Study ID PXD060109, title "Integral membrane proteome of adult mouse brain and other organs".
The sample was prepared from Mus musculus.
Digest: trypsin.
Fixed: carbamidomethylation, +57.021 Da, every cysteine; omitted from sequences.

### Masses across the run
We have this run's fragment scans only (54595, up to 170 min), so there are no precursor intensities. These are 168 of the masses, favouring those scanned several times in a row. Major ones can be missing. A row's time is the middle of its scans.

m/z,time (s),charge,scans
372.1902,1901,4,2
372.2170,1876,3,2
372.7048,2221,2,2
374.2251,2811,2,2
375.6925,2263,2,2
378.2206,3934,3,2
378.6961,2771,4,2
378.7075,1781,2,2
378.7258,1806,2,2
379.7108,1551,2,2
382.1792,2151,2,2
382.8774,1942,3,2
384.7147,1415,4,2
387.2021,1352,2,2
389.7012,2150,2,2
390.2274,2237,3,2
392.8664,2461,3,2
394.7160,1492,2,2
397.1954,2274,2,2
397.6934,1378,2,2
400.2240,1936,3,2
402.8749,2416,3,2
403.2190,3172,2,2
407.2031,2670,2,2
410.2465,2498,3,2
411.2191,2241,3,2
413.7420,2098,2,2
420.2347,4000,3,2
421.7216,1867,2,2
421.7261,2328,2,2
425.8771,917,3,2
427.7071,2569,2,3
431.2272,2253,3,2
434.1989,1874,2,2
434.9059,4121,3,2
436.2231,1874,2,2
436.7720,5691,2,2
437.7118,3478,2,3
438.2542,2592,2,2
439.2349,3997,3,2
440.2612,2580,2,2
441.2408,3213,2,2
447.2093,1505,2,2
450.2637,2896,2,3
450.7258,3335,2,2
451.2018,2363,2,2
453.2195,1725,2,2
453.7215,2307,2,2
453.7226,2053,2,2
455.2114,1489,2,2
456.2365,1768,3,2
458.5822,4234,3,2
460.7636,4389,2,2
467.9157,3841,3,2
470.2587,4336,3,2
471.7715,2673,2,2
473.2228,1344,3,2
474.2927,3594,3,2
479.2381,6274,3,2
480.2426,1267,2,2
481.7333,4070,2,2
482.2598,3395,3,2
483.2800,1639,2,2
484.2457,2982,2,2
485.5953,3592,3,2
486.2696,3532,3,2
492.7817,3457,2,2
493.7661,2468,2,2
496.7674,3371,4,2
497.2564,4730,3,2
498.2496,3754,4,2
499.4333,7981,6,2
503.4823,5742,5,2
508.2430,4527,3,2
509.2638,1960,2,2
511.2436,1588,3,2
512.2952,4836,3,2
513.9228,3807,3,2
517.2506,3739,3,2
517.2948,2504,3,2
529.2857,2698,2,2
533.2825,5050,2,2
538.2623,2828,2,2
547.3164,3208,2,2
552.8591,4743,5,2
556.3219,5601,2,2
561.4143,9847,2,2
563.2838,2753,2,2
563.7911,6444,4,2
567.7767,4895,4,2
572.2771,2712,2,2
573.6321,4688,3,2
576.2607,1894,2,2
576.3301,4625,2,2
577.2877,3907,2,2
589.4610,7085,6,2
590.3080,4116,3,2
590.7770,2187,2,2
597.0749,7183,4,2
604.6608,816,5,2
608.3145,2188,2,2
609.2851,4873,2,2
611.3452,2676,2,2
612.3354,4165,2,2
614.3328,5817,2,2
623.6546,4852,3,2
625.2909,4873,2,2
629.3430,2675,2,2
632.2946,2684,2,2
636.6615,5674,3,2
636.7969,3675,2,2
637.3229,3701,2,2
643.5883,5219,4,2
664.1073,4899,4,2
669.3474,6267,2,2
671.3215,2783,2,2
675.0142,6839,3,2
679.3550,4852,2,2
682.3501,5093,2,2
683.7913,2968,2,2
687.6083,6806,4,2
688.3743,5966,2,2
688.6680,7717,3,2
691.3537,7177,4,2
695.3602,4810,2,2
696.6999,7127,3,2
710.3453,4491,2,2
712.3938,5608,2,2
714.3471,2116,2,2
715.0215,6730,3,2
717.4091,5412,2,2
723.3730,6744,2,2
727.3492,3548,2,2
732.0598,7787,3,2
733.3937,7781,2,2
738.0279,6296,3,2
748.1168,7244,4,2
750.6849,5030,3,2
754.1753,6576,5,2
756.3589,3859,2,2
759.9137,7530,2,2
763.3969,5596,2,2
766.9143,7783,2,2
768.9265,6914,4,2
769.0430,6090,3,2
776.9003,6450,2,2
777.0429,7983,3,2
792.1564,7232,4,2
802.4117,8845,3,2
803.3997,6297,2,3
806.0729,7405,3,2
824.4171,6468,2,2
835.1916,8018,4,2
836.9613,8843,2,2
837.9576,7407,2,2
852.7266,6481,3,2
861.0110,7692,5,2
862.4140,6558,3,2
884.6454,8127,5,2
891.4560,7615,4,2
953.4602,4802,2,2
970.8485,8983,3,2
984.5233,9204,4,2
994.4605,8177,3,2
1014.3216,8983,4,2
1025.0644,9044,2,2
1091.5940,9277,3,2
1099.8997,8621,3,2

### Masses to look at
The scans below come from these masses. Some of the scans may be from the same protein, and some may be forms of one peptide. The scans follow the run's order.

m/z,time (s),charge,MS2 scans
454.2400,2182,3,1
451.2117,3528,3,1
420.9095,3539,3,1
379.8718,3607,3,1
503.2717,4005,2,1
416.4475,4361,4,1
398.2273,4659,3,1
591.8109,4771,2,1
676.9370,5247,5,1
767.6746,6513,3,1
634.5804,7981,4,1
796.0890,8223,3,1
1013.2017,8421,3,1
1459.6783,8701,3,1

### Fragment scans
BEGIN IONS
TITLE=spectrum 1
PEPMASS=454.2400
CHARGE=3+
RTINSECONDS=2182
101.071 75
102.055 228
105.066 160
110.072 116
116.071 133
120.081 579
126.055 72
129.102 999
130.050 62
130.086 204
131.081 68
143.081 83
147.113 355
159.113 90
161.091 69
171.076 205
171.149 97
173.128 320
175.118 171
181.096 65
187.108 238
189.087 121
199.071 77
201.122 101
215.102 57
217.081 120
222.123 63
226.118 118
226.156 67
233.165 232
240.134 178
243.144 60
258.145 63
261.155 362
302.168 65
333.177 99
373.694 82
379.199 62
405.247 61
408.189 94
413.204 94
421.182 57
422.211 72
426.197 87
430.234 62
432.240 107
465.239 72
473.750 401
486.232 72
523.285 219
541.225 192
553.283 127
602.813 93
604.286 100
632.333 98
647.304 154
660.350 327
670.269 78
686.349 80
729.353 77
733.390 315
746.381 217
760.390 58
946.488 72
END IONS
Candidates, best first: {"ESVVSINKQDNK": "confident, 99%"}
Protein: Tyrosine-protein kinase JAK1 (Jak1, P52332)
Matched peaks: 101.071 = immonium Q | 102.055 = a1 | 129.102 = y1-H2O | 130.086 = y1-NH3 | 131.081 = y2²⁺ | 147.113 = y1 | 189.087 = a2 | 199.071 = b2-H2O | 217.081 = b2 | 243.144 = y2-H2O | 261.155 = y2 | 373.694 = y6²⁺ | 430.234 = y7²⁺ | 465.239 = y8-NH3²⁺ | 473.750 = y8²⁺ | 486.232 = y4-H2O | 523.285 = y9²⁺ | 632.333 = y5 | 729.353 = y6-NH3 | 746.381 = y6 | 946.488 = y8

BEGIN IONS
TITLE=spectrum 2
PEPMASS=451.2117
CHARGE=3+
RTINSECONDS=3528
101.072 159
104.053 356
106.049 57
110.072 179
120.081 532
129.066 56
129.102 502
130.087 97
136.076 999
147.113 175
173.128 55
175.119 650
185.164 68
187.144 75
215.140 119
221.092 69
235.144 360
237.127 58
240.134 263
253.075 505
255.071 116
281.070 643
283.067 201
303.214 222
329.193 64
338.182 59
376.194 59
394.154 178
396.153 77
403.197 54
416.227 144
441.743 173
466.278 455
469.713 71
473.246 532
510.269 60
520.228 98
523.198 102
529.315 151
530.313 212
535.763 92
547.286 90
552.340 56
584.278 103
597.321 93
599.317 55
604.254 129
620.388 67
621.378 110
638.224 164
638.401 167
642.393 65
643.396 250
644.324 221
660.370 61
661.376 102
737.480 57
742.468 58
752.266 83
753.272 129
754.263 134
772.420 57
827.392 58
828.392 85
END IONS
Candidates, best first: {"KCWEFQPSNR": "fairly confident, 90%"}
Protein: Tyrosine-protein kinase JAK1 (Jak1, P52332)
Matched peaks: 101.072 = immonium Q | 120.081 = immonium F | 175.119 = y1 | 237.127 = y4²⁺ | 376.194 = y3 | 473.246 = y4 | 584.278 = y5-NH3 | 604.254 = b4

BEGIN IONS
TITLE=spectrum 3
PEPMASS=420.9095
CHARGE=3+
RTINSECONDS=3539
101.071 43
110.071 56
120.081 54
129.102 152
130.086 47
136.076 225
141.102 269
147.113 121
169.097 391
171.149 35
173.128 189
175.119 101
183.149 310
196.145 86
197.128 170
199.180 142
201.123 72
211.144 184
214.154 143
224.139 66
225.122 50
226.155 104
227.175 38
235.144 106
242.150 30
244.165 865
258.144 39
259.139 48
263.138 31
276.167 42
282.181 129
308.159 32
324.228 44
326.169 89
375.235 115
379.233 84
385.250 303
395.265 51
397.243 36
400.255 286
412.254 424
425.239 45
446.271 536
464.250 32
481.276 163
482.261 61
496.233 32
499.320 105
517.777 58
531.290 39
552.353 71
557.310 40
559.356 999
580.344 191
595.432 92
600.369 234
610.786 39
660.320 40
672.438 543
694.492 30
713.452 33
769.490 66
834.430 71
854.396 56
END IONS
Candidates, best first: {"IITVDDKTSLR": "fairly confident, 90%"}
Protein: Tyrosine-protein kinase JAK1 (Jak1, P52332)
Matched peaks: 175.119 = y1 | 199.180 = a2 | 227.175 = b2 | 375.235 = y3 | 517.777 = y9²⁺ | 834.430 = y7
Probably mixed in: APIIAVTR, charge 2, m/z 420.77; its peaks: 169.097 = b2 | 276.167 = y2 | 282.181 = b3 | 395.265 = b4 | 446.271 = y4 | 559.356 = y5 | 672.438 = y6 | 769.490 = y7

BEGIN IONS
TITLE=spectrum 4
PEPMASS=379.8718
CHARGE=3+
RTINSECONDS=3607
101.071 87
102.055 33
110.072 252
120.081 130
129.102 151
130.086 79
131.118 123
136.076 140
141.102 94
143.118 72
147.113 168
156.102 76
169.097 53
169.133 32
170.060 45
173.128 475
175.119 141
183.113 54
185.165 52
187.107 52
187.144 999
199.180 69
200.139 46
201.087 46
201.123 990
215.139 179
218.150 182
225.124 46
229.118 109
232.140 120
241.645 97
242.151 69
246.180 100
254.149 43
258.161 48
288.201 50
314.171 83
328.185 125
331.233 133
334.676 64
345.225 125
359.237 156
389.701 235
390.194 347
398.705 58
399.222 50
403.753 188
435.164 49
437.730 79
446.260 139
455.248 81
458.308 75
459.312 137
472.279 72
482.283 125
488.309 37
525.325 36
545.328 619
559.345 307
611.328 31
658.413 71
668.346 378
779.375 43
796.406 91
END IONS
Candidates, best first: {"DIIQGEHLGR": "confident, 99%"}
Protein: Tyrosine-protein kinase JAK1 (Jak1, P52332)
Matched peaks: 101.071 = immonium Q | 102.055 = immonium E | 110.072 = immonium H | 175.119 = y1 | 201.123 = a2 | 229.118 = b2 | 232.140 = y2 | 241.645 = y4²⁺ | 334.676 = y6²⁺ | 345.225 = y3 | 389.701 = y7-H2O²⁺ | 390.194 = y7-NH3²⁺ | 398.705 = y7²⁺ | 455.248 = y8²⁺ | 482.283 = y4 | 611.328 = y5 | 668.346 = y6 | 779.375 = y7-NH3 | 796.406 = y7

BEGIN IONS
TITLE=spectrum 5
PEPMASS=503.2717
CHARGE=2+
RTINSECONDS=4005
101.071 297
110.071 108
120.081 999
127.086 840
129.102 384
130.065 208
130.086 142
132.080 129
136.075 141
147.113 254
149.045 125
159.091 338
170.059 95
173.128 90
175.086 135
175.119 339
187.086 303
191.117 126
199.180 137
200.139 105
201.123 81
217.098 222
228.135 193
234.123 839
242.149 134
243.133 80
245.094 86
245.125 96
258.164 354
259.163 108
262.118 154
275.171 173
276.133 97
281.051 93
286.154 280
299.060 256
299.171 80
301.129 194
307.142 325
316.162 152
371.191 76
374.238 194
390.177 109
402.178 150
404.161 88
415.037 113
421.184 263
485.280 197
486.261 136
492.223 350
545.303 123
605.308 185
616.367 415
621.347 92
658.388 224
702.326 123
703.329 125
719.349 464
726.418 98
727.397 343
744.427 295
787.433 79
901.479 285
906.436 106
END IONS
Candidates, best first: {"NFQIEVQK": "confident, 98%"}
Protein: Tyrosine-protein kinase JAK1 (Jak1, P52332)
Matched peaks: 101.071 = immonium Q | 120.081 = immonium F | 129.102 = y1-H2O | 130.086 = y1-NH3 | 147.113 = y1 | 234.123 = a2 | 245.094 = b2-NH3 | 262.118 = b2 | 275.171 = y2 | 371.191 = internal QIE | 374.238 = y3 | 390.177 = b3 | 616.367 = y5 | 726.418 = y6-H2O | 727.397 = y6-NH3 | 744.427 = y6

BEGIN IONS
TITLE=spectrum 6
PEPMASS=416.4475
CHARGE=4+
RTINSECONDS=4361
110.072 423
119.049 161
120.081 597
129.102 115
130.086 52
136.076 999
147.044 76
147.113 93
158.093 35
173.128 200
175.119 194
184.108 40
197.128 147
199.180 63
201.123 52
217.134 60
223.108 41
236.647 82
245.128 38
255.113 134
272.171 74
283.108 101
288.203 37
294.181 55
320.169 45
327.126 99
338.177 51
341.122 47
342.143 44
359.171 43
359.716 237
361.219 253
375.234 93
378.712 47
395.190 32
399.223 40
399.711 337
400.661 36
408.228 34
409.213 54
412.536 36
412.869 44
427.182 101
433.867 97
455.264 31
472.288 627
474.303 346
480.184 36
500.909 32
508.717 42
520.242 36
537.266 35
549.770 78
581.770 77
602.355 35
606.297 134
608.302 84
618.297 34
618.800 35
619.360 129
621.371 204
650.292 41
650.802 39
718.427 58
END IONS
Candidates, best first: {"YSLHGSM(+15.99)DHFPSLR": "confident, 99%"}
Protein: Tyrosine-protein kinase JAK1 (Jak1, P52332)
Matched peaks: 110.072 = immonium H | 120.081 = immonium F | 136.076 = immonium Y | 158.093 = y1-NH3 | 173.128 = internal SL-CO | 175.119 = y1 | 201.123 = internal SL | 217.134 = internal FP-CO | 223.108 = a2 | 236.647 = y4²⁺ | 245.128 = internal FP | 288.203 = y2 | 375.234 = y3 | 378.712 = y6²⁺ | 433.867 = y11³⁺ | 455.264 = y4-NH3 | 472.288 = y4 | 549.770 = y10-CH4SO²⁺ | 581.770 = y10²⁺ | 618.297 = y11-CH4SO²⁺ | 618.800 = y11-CH4SO²⁺+i | 619.360 = y5 | 650.292 = y11²⁺
Probably mixed in: NPFLSVR, charge 2, m/z 416.74; its peaks: 359.171 = b3 | 361.219 = y3 | 474.303 = y4 | 621.371 = y5 | 718.427 = y6

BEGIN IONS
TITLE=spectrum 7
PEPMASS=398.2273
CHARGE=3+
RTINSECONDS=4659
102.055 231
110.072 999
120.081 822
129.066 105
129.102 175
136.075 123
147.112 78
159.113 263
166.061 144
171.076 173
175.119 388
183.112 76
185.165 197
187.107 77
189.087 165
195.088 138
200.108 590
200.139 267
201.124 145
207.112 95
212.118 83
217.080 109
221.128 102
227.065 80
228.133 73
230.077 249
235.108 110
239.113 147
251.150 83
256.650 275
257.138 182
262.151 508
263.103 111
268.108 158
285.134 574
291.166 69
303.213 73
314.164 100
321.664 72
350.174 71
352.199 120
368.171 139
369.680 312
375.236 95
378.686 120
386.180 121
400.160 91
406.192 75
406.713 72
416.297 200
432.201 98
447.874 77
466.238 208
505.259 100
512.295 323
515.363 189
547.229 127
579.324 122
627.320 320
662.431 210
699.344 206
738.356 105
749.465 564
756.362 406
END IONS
Candidates, best first: {"TDNISFVLKR": "confident, 99%"}
Protein: Tyrosine-protein kinase JAK1 (Jak1, P52332)
Matched peaks: 120.081 = immonium F | 175.119 = y1 | 189.087 = a2 | 200.139 = y3-NH3²⁺ | 217.080 = b2 | 303.213 = y2 | 375.236 = y6²⁺ | 416.297 = y3 | 515.363 = y4 | 662.431 = y5 | 749.465 = y6
Probably mixed in: TFHFDSVEDIHSR, charge 4, m/z 398.19; its peaks: 262.151 = y2 | 386.180 = b3 | 512.295 = y4 | 627.320 = y5 | 756.362 = y6

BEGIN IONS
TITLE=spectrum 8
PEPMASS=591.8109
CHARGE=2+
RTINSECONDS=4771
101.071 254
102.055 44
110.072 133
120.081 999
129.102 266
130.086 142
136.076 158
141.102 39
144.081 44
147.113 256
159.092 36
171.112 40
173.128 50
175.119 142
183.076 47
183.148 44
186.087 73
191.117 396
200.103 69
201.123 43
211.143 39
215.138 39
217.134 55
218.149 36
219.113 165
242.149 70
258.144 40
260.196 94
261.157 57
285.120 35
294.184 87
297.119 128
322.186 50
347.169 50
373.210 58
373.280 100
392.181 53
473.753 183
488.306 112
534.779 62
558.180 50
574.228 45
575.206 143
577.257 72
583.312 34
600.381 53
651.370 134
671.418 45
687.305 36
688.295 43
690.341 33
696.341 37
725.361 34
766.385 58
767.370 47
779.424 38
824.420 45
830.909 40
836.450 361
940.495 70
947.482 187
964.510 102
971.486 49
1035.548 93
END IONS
Candidates, best first: {"FAQGQYDLIK": "confident, 99%"}
Protein: Tyrosine-protein kinase JAK1 (Jak1, P52332)
Matched peaks: 101.071 = immonium Q | 120.081 = immonium F | 129.102 = y1-H2O | 130.086 = y1-NH3 | 136.076 = immonium Y | 147.113 = y1 | 186.087 = internal QG | 191.117 = a2 | 200.103 = internal AQ | 219.113 = b2 | 260.196 = y2 | 347.169 = b3 | 373.280 = y3 | 392.181 = internal YDL | 473.753 = y8-H2O²⁺ | 488.306 = y4 | 651.370 = y5 | 779.424 = y6 | 836.450 = y7 | 947.482 = y8-NH3 | 964.510 = y8 | 1035.548 = y9

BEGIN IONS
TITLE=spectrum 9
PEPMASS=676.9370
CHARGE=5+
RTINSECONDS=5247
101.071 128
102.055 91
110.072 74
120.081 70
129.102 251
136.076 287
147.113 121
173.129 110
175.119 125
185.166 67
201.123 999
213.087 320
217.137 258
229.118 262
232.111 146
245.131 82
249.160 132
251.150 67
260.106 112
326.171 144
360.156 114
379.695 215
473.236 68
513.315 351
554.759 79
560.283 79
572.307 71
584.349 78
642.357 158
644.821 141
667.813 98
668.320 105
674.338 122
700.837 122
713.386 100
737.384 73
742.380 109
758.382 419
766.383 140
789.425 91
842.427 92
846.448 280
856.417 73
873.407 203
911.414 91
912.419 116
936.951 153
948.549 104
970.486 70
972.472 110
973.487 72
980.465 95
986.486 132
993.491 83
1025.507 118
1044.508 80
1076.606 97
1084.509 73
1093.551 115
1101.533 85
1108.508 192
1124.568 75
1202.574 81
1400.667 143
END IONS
Candidates, best first: {"DINKLEEQNPDIVSEKQPTTEVDPTHFEK": "confident, 99%"}
Protein: Tyrosine-protein kinase JAK1 (Jak1, P52332)
Matched peaks: 101.071 = immonium Q | 102.055 = immonium E | 110.072 = immonium H | 120.081 = immonium F | 129.102 = y1-H2O | 147.113 = y1 | 201.123 = a2 | 213.087 = internal PD | 229.118 = b2 | 326.171 = internal PDI | 379.695 = y6²⁺ | 473.236 = internal SEKQ | 560.283 = y4 | 584.349 = b5 | 700.837 = y12²⁺ | 713.386 = b6 | 758.382 = y6 | 766.383 = y20³⁺ | 842.427 = b7 | 873.407 = y7 | 936.951 = y16²⁺ | 970.486 = b8 | 972.472 = y8 | 986.486 = y17²⁺ | 1101.533 = y9 | 1202.574 = y10 | 1400.667 = y12

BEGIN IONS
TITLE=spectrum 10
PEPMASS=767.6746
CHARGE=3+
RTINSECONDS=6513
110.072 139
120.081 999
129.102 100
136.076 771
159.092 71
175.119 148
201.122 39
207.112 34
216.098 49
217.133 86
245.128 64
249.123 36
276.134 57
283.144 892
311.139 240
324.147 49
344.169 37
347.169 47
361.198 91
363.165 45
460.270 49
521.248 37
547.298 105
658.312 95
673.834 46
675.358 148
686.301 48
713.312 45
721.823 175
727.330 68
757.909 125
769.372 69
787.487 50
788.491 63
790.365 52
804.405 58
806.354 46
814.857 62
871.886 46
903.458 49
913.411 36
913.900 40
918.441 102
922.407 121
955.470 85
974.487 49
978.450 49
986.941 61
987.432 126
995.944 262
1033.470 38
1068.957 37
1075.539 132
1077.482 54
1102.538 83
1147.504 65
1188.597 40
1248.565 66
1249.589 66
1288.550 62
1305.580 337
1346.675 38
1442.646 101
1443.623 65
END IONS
Candidates, best first: {"FYFTNWHGTNDNEQSVWR": "confident, 99%"}
Protein: Tyrosine-protein kinase JAK1 (Jak1, P52332)
Matched peaks: 110.072 = immonium H | 120.081 = immonium F | 136.076 = immonium Y | 159.092 = immonium W | 175.119 = y1 | 216.098 = internal TN | 249.123 = internal FT | 283.144 = a2 | 311.139 = b2 | 324.147 = internal WH | 344.169 = y2-NH3 | 361.198 = y2 | 363.165 = internal FTN | 460.270 = y3 | 547.298 = y4 | 675.358 = y5 | 713.312 = y12-NH3²⁺ | 721.823 = y12²⁺ | 804.405 = y6 | 806.354 = y13-NH3²⁺ | 814.857 = y13²⁺ | 871.886 = y14²⁺ | 913.411 = y15-H2O²⁺ | 913.900 = y15-NH3²⁺ | 918.441 = y7 | 922.407 = y15²⁺ | 986.941 = y16-H2O²⁺ | 987.432 = y16-NH3²⁺ | 995.944 = y16²⁺ | 1033.470 = y8 | 1068.957 = y17-NH3²⁺ | 1077.482 = y17²⁺ | 1147.504 = y9 | 1248.565 = y10 | 1288.550 = y11-NH3 | 1305.580 = y11 | 1442.646 = y12
Probably mixed in: FGAAITALTDINGDR, charge 2, m/z 767.90; its peaks: 276.134 = b3 | 347.169 = b4 | 790.365 = y7 | 903.458 = y8 | 974.487 = y9 | 1075.539 = y10

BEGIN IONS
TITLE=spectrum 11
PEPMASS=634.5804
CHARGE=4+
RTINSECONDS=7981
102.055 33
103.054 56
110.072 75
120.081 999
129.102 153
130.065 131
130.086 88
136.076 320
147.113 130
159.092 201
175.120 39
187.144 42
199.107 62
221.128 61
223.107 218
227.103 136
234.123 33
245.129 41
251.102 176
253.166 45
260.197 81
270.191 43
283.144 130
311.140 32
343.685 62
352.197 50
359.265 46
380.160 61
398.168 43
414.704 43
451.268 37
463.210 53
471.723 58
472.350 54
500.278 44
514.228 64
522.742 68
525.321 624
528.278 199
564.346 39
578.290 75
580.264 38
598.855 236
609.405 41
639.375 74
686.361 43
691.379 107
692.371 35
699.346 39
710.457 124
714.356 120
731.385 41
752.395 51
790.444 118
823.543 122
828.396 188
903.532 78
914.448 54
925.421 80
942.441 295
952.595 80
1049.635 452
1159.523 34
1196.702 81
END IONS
Candidates, best first: {"LREEWNNFSYFPEITHIVIK": "confident, 99%"}
Protein: Tyrosine-protein kinase JAK1 (Jak1, P52332)
Matched peaks: 102.055 = immonium E | 110.072 = immonium H | 120.081 = immonium F | 129.102 = y1-H2O | 130.086 = y1-NH3 | 136.076 = immonium Y | 147.113 = y1 | 159.092 = immonium W | 199.107 = internal PE-CO | 223.107 = internal SY-CO | 227.103 = internal PE | 245.129 = internal FP | 251.102 = internal SY | 253.166 = b2-NH3 | 260.197 = y2 | 270.191 = b2 | 283.144 = internal YF-CO | 311.140 = internal YF | 352.197 = internal ITH | 359.265 = y3 | 380.160 = internal FSY-H2O | 398.168 = internal FSY | 414.704 = b6²⁺ | 451.268 = internal THIV | 463.210 = b7-NH3²⁺ | 471.723 = b7²⁺ | 472.350 = y4 | 525.321 = y9²⁺ | 528.278 = b4 | 578.290 = internal PEITH | 580.264 = b9-NH3²⁺ | 598.855 = y10²⁺ | 609.405 = y5 | 686.361 = a5 | 691.379 = internal PEITHI | 710.457 = y6 | 714.356 = b5 | 823.543 = y7 | 828.396 = b6 | 914.448 = a7 | 925.421 = b7-NH3 | 942.441 = b7 | 1049.635 = y9 | 1159.523 = b9-NH3 | 1196.702 = y10

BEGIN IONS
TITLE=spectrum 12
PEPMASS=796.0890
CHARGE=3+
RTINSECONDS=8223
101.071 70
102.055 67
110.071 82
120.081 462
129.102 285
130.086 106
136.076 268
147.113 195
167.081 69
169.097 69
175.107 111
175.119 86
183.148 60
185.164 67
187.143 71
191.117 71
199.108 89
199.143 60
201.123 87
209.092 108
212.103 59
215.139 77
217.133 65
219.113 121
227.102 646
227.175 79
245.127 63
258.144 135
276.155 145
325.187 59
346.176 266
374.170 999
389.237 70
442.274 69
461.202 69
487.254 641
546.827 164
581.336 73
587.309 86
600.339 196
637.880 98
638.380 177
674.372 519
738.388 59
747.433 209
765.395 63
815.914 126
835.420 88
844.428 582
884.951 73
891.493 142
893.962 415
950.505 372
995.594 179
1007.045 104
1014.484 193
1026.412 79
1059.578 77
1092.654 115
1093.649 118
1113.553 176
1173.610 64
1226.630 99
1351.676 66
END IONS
Candidates, best first: {"(+27.99)-TPFLLVGTQIDLRDDPSTIEK": "fairly confident, 85%"}
Protein: Cell division control protein 42 homolog (Cdc42, P60766)
Matched peaks: 101.071 = immonium Q | 102.055 = a1 | 120.081 = immonium F | 129.102 = y1-H2O | 130.086 = y1-NH3 | 147.113 = y1 | 187.143 = internal TI-CO | 199.108 = a2 | 209.092 = b2-H2O | 215.139 = internal TI | 217.133 = internal PF-CO | 227.102 = b2 | 227.175 = internal LL | 245.127 = internal PF | 258.144 = y2-H2O | 276.155 = y2 | 346.176 = a3 | 374.170 = b3 | 389.237 = y3 | 487.254 = b4 | 587.309 = y10²⁺ | 600.339 = b5 | 674.372 = y6 | 765.395 = y13²⁺ | 815.914 = y14²⁺ | 835.420 = y15-H2O²⁺ | 844.428 = y15²⁺ | 884.951 = y16-H2O²⁺ | 893.962 = y16²⁺ | 950.505 = y17²⁺ | 1007.045 = y18²⁺ | 1173.610 = y10

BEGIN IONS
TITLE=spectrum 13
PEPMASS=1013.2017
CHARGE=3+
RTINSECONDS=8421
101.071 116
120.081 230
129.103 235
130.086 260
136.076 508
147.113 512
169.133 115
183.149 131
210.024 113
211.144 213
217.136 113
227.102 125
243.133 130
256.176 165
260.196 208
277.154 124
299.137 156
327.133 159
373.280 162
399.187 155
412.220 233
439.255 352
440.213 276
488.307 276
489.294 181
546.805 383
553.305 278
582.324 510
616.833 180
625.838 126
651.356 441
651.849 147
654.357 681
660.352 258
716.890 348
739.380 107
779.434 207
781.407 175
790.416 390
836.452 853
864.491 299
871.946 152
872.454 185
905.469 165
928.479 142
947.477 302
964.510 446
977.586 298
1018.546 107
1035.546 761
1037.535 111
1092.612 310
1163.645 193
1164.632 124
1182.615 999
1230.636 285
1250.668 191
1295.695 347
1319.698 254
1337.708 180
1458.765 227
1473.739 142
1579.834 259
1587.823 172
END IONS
Against scan 8, the neutral mass is about 1854.98 Da heavier. Recurring here: scan 8's y1, y2, y3, y4, y6, y7, y8 and y9.
Candidates, best first: {"RVPEATPLLDASSLEYLFAQGQYDLIK": "confident, 99%"}
Protein: Tyrosine-protein kinase JAK1 (Jak1, P52332)
Matched peaks: 101.071 = immonium Q | 120.081 = b2-NH3²⁺ | 129.103 = y1-H2O | 130.086 = y1-NH3 | 136.076 = immonium Y | 147.113 = y1 | 183.149 = internal PL-CO | 211.144 = internal PL | 227.102 = internal PE | 243.133 = internal LE | 256.176 = b2 | 260.196 = y2 | 277.154 = b5²⁺ | 373.280 = y3 | 399.187 = internal PEAT | 439.255 = internal PLLD | 488.307 = y4 | 489.294 = b9²⁺ | 546.805 = b10²⁺ | 553.305 = b5 | 582.324 = b11²⁺ | 616.833 = b12-H2O²⁺ | 625.838 = b12²⁺ | 654.357 = b6 | 660.352 = b13-H2O²⁺ | 716.890 = b14-H2O²⁺ | 779.434 = y6 | 781.407 = b15-H2O²⁺ | 790.416 = b15²⁺ | 836.452 = y7 | 864.491 = b8 | 871.946 = b16²⁺ | 872.454 = b16²⁺+i | 928.479 = b17²⁺ | 947.477 = y8-NH3 | 964.510 = y8 | 977.586 = b9 | 1035.546 = y9 | 1037.535 = b19²⁺ | 1092.612 = b10 | 1163.645 = b11 | 1182.615 = y10 | 1250.668 = b12 | 1295.695 = y11 | 1319.698 = b13-H2O | 1337.708 = b13 | 1458.765 = y12 | 1579.834 = b15 | 1587.823 = y13

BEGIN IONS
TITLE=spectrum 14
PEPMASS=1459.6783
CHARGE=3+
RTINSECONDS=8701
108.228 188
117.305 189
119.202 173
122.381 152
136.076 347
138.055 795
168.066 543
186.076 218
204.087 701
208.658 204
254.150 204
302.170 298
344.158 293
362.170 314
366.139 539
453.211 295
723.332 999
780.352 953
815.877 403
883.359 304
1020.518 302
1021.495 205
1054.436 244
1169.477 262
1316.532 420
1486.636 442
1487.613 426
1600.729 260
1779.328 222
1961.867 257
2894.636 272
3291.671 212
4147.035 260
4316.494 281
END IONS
Candidates, best first: {"FPSEYVPTVFDNYAVTVMIGGEPYTLGLFDTAGQEDYDR": "tentative, 60%"}
Protein: Cell division control protein 42 homolog (Cdc42, P60766), if the peptide is right
Matched peaks: 136.076 = immonium Y | 362.170 = internal VFD | 453.211 = y3 | 723.332 = b6 | 1020.518 = b9 | 1054.436 = y9 | 1169.477 = y10 | 1316.532 = y11 | 1486.636 = y13 | 1779.328 = y32²⁺

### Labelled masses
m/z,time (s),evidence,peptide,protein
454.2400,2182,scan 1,ESVVSINKQDNK,Jak1
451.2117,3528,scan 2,KCWEFQPSNR,Jak1
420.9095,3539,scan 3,IITVDDKTSLR,Jak1
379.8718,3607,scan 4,DIIQGEHLGR,Jak1
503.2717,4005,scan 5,NFQIEVQK,Jak1
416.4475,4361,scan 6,YSLHGSM(+15.99)DHFPSLR,Jak1
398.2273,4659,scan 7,TDNISFVLKR,Jak1
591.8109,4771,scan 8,FAQGQYDLIK,Jak1
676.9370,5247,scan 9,DINKLEEQNPDIVSEKQPTTEVDPTHFEK,Jak1
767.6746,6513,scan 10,FYFTNWHGTNDNEQSVWR,Jak1
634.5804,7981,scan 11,LREEWNNFSYFPEITHIVIK,Jak1
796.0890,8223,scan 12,(+27.99)-TPFLLVGTQIDLRDDPSTIEK,Cdc42
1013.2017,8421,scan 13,RVPEATPLLDASSLEYLFAQGQYDLIK,Jak1
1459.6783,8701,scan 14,FPSEYVPTVFDNYAVTVMIGGEPYTLGLFDTAGQEDYDR (uncertain),"Cdc42, if the peptide is right"

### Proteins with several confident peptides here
- Scans 1, 2, 3, 4, 5, 6, 7, 8, 9, 10, 11 and 13: 12 peptides of Tyrosine-protein kinase JAK1 (Jak1, P52332). These scans cover residues 94-104, 111-128, 142-168, 359-390, 496-503, 506-519, 532-541, 581-590, 843-871 and 1129-1138 of its 1153 residues.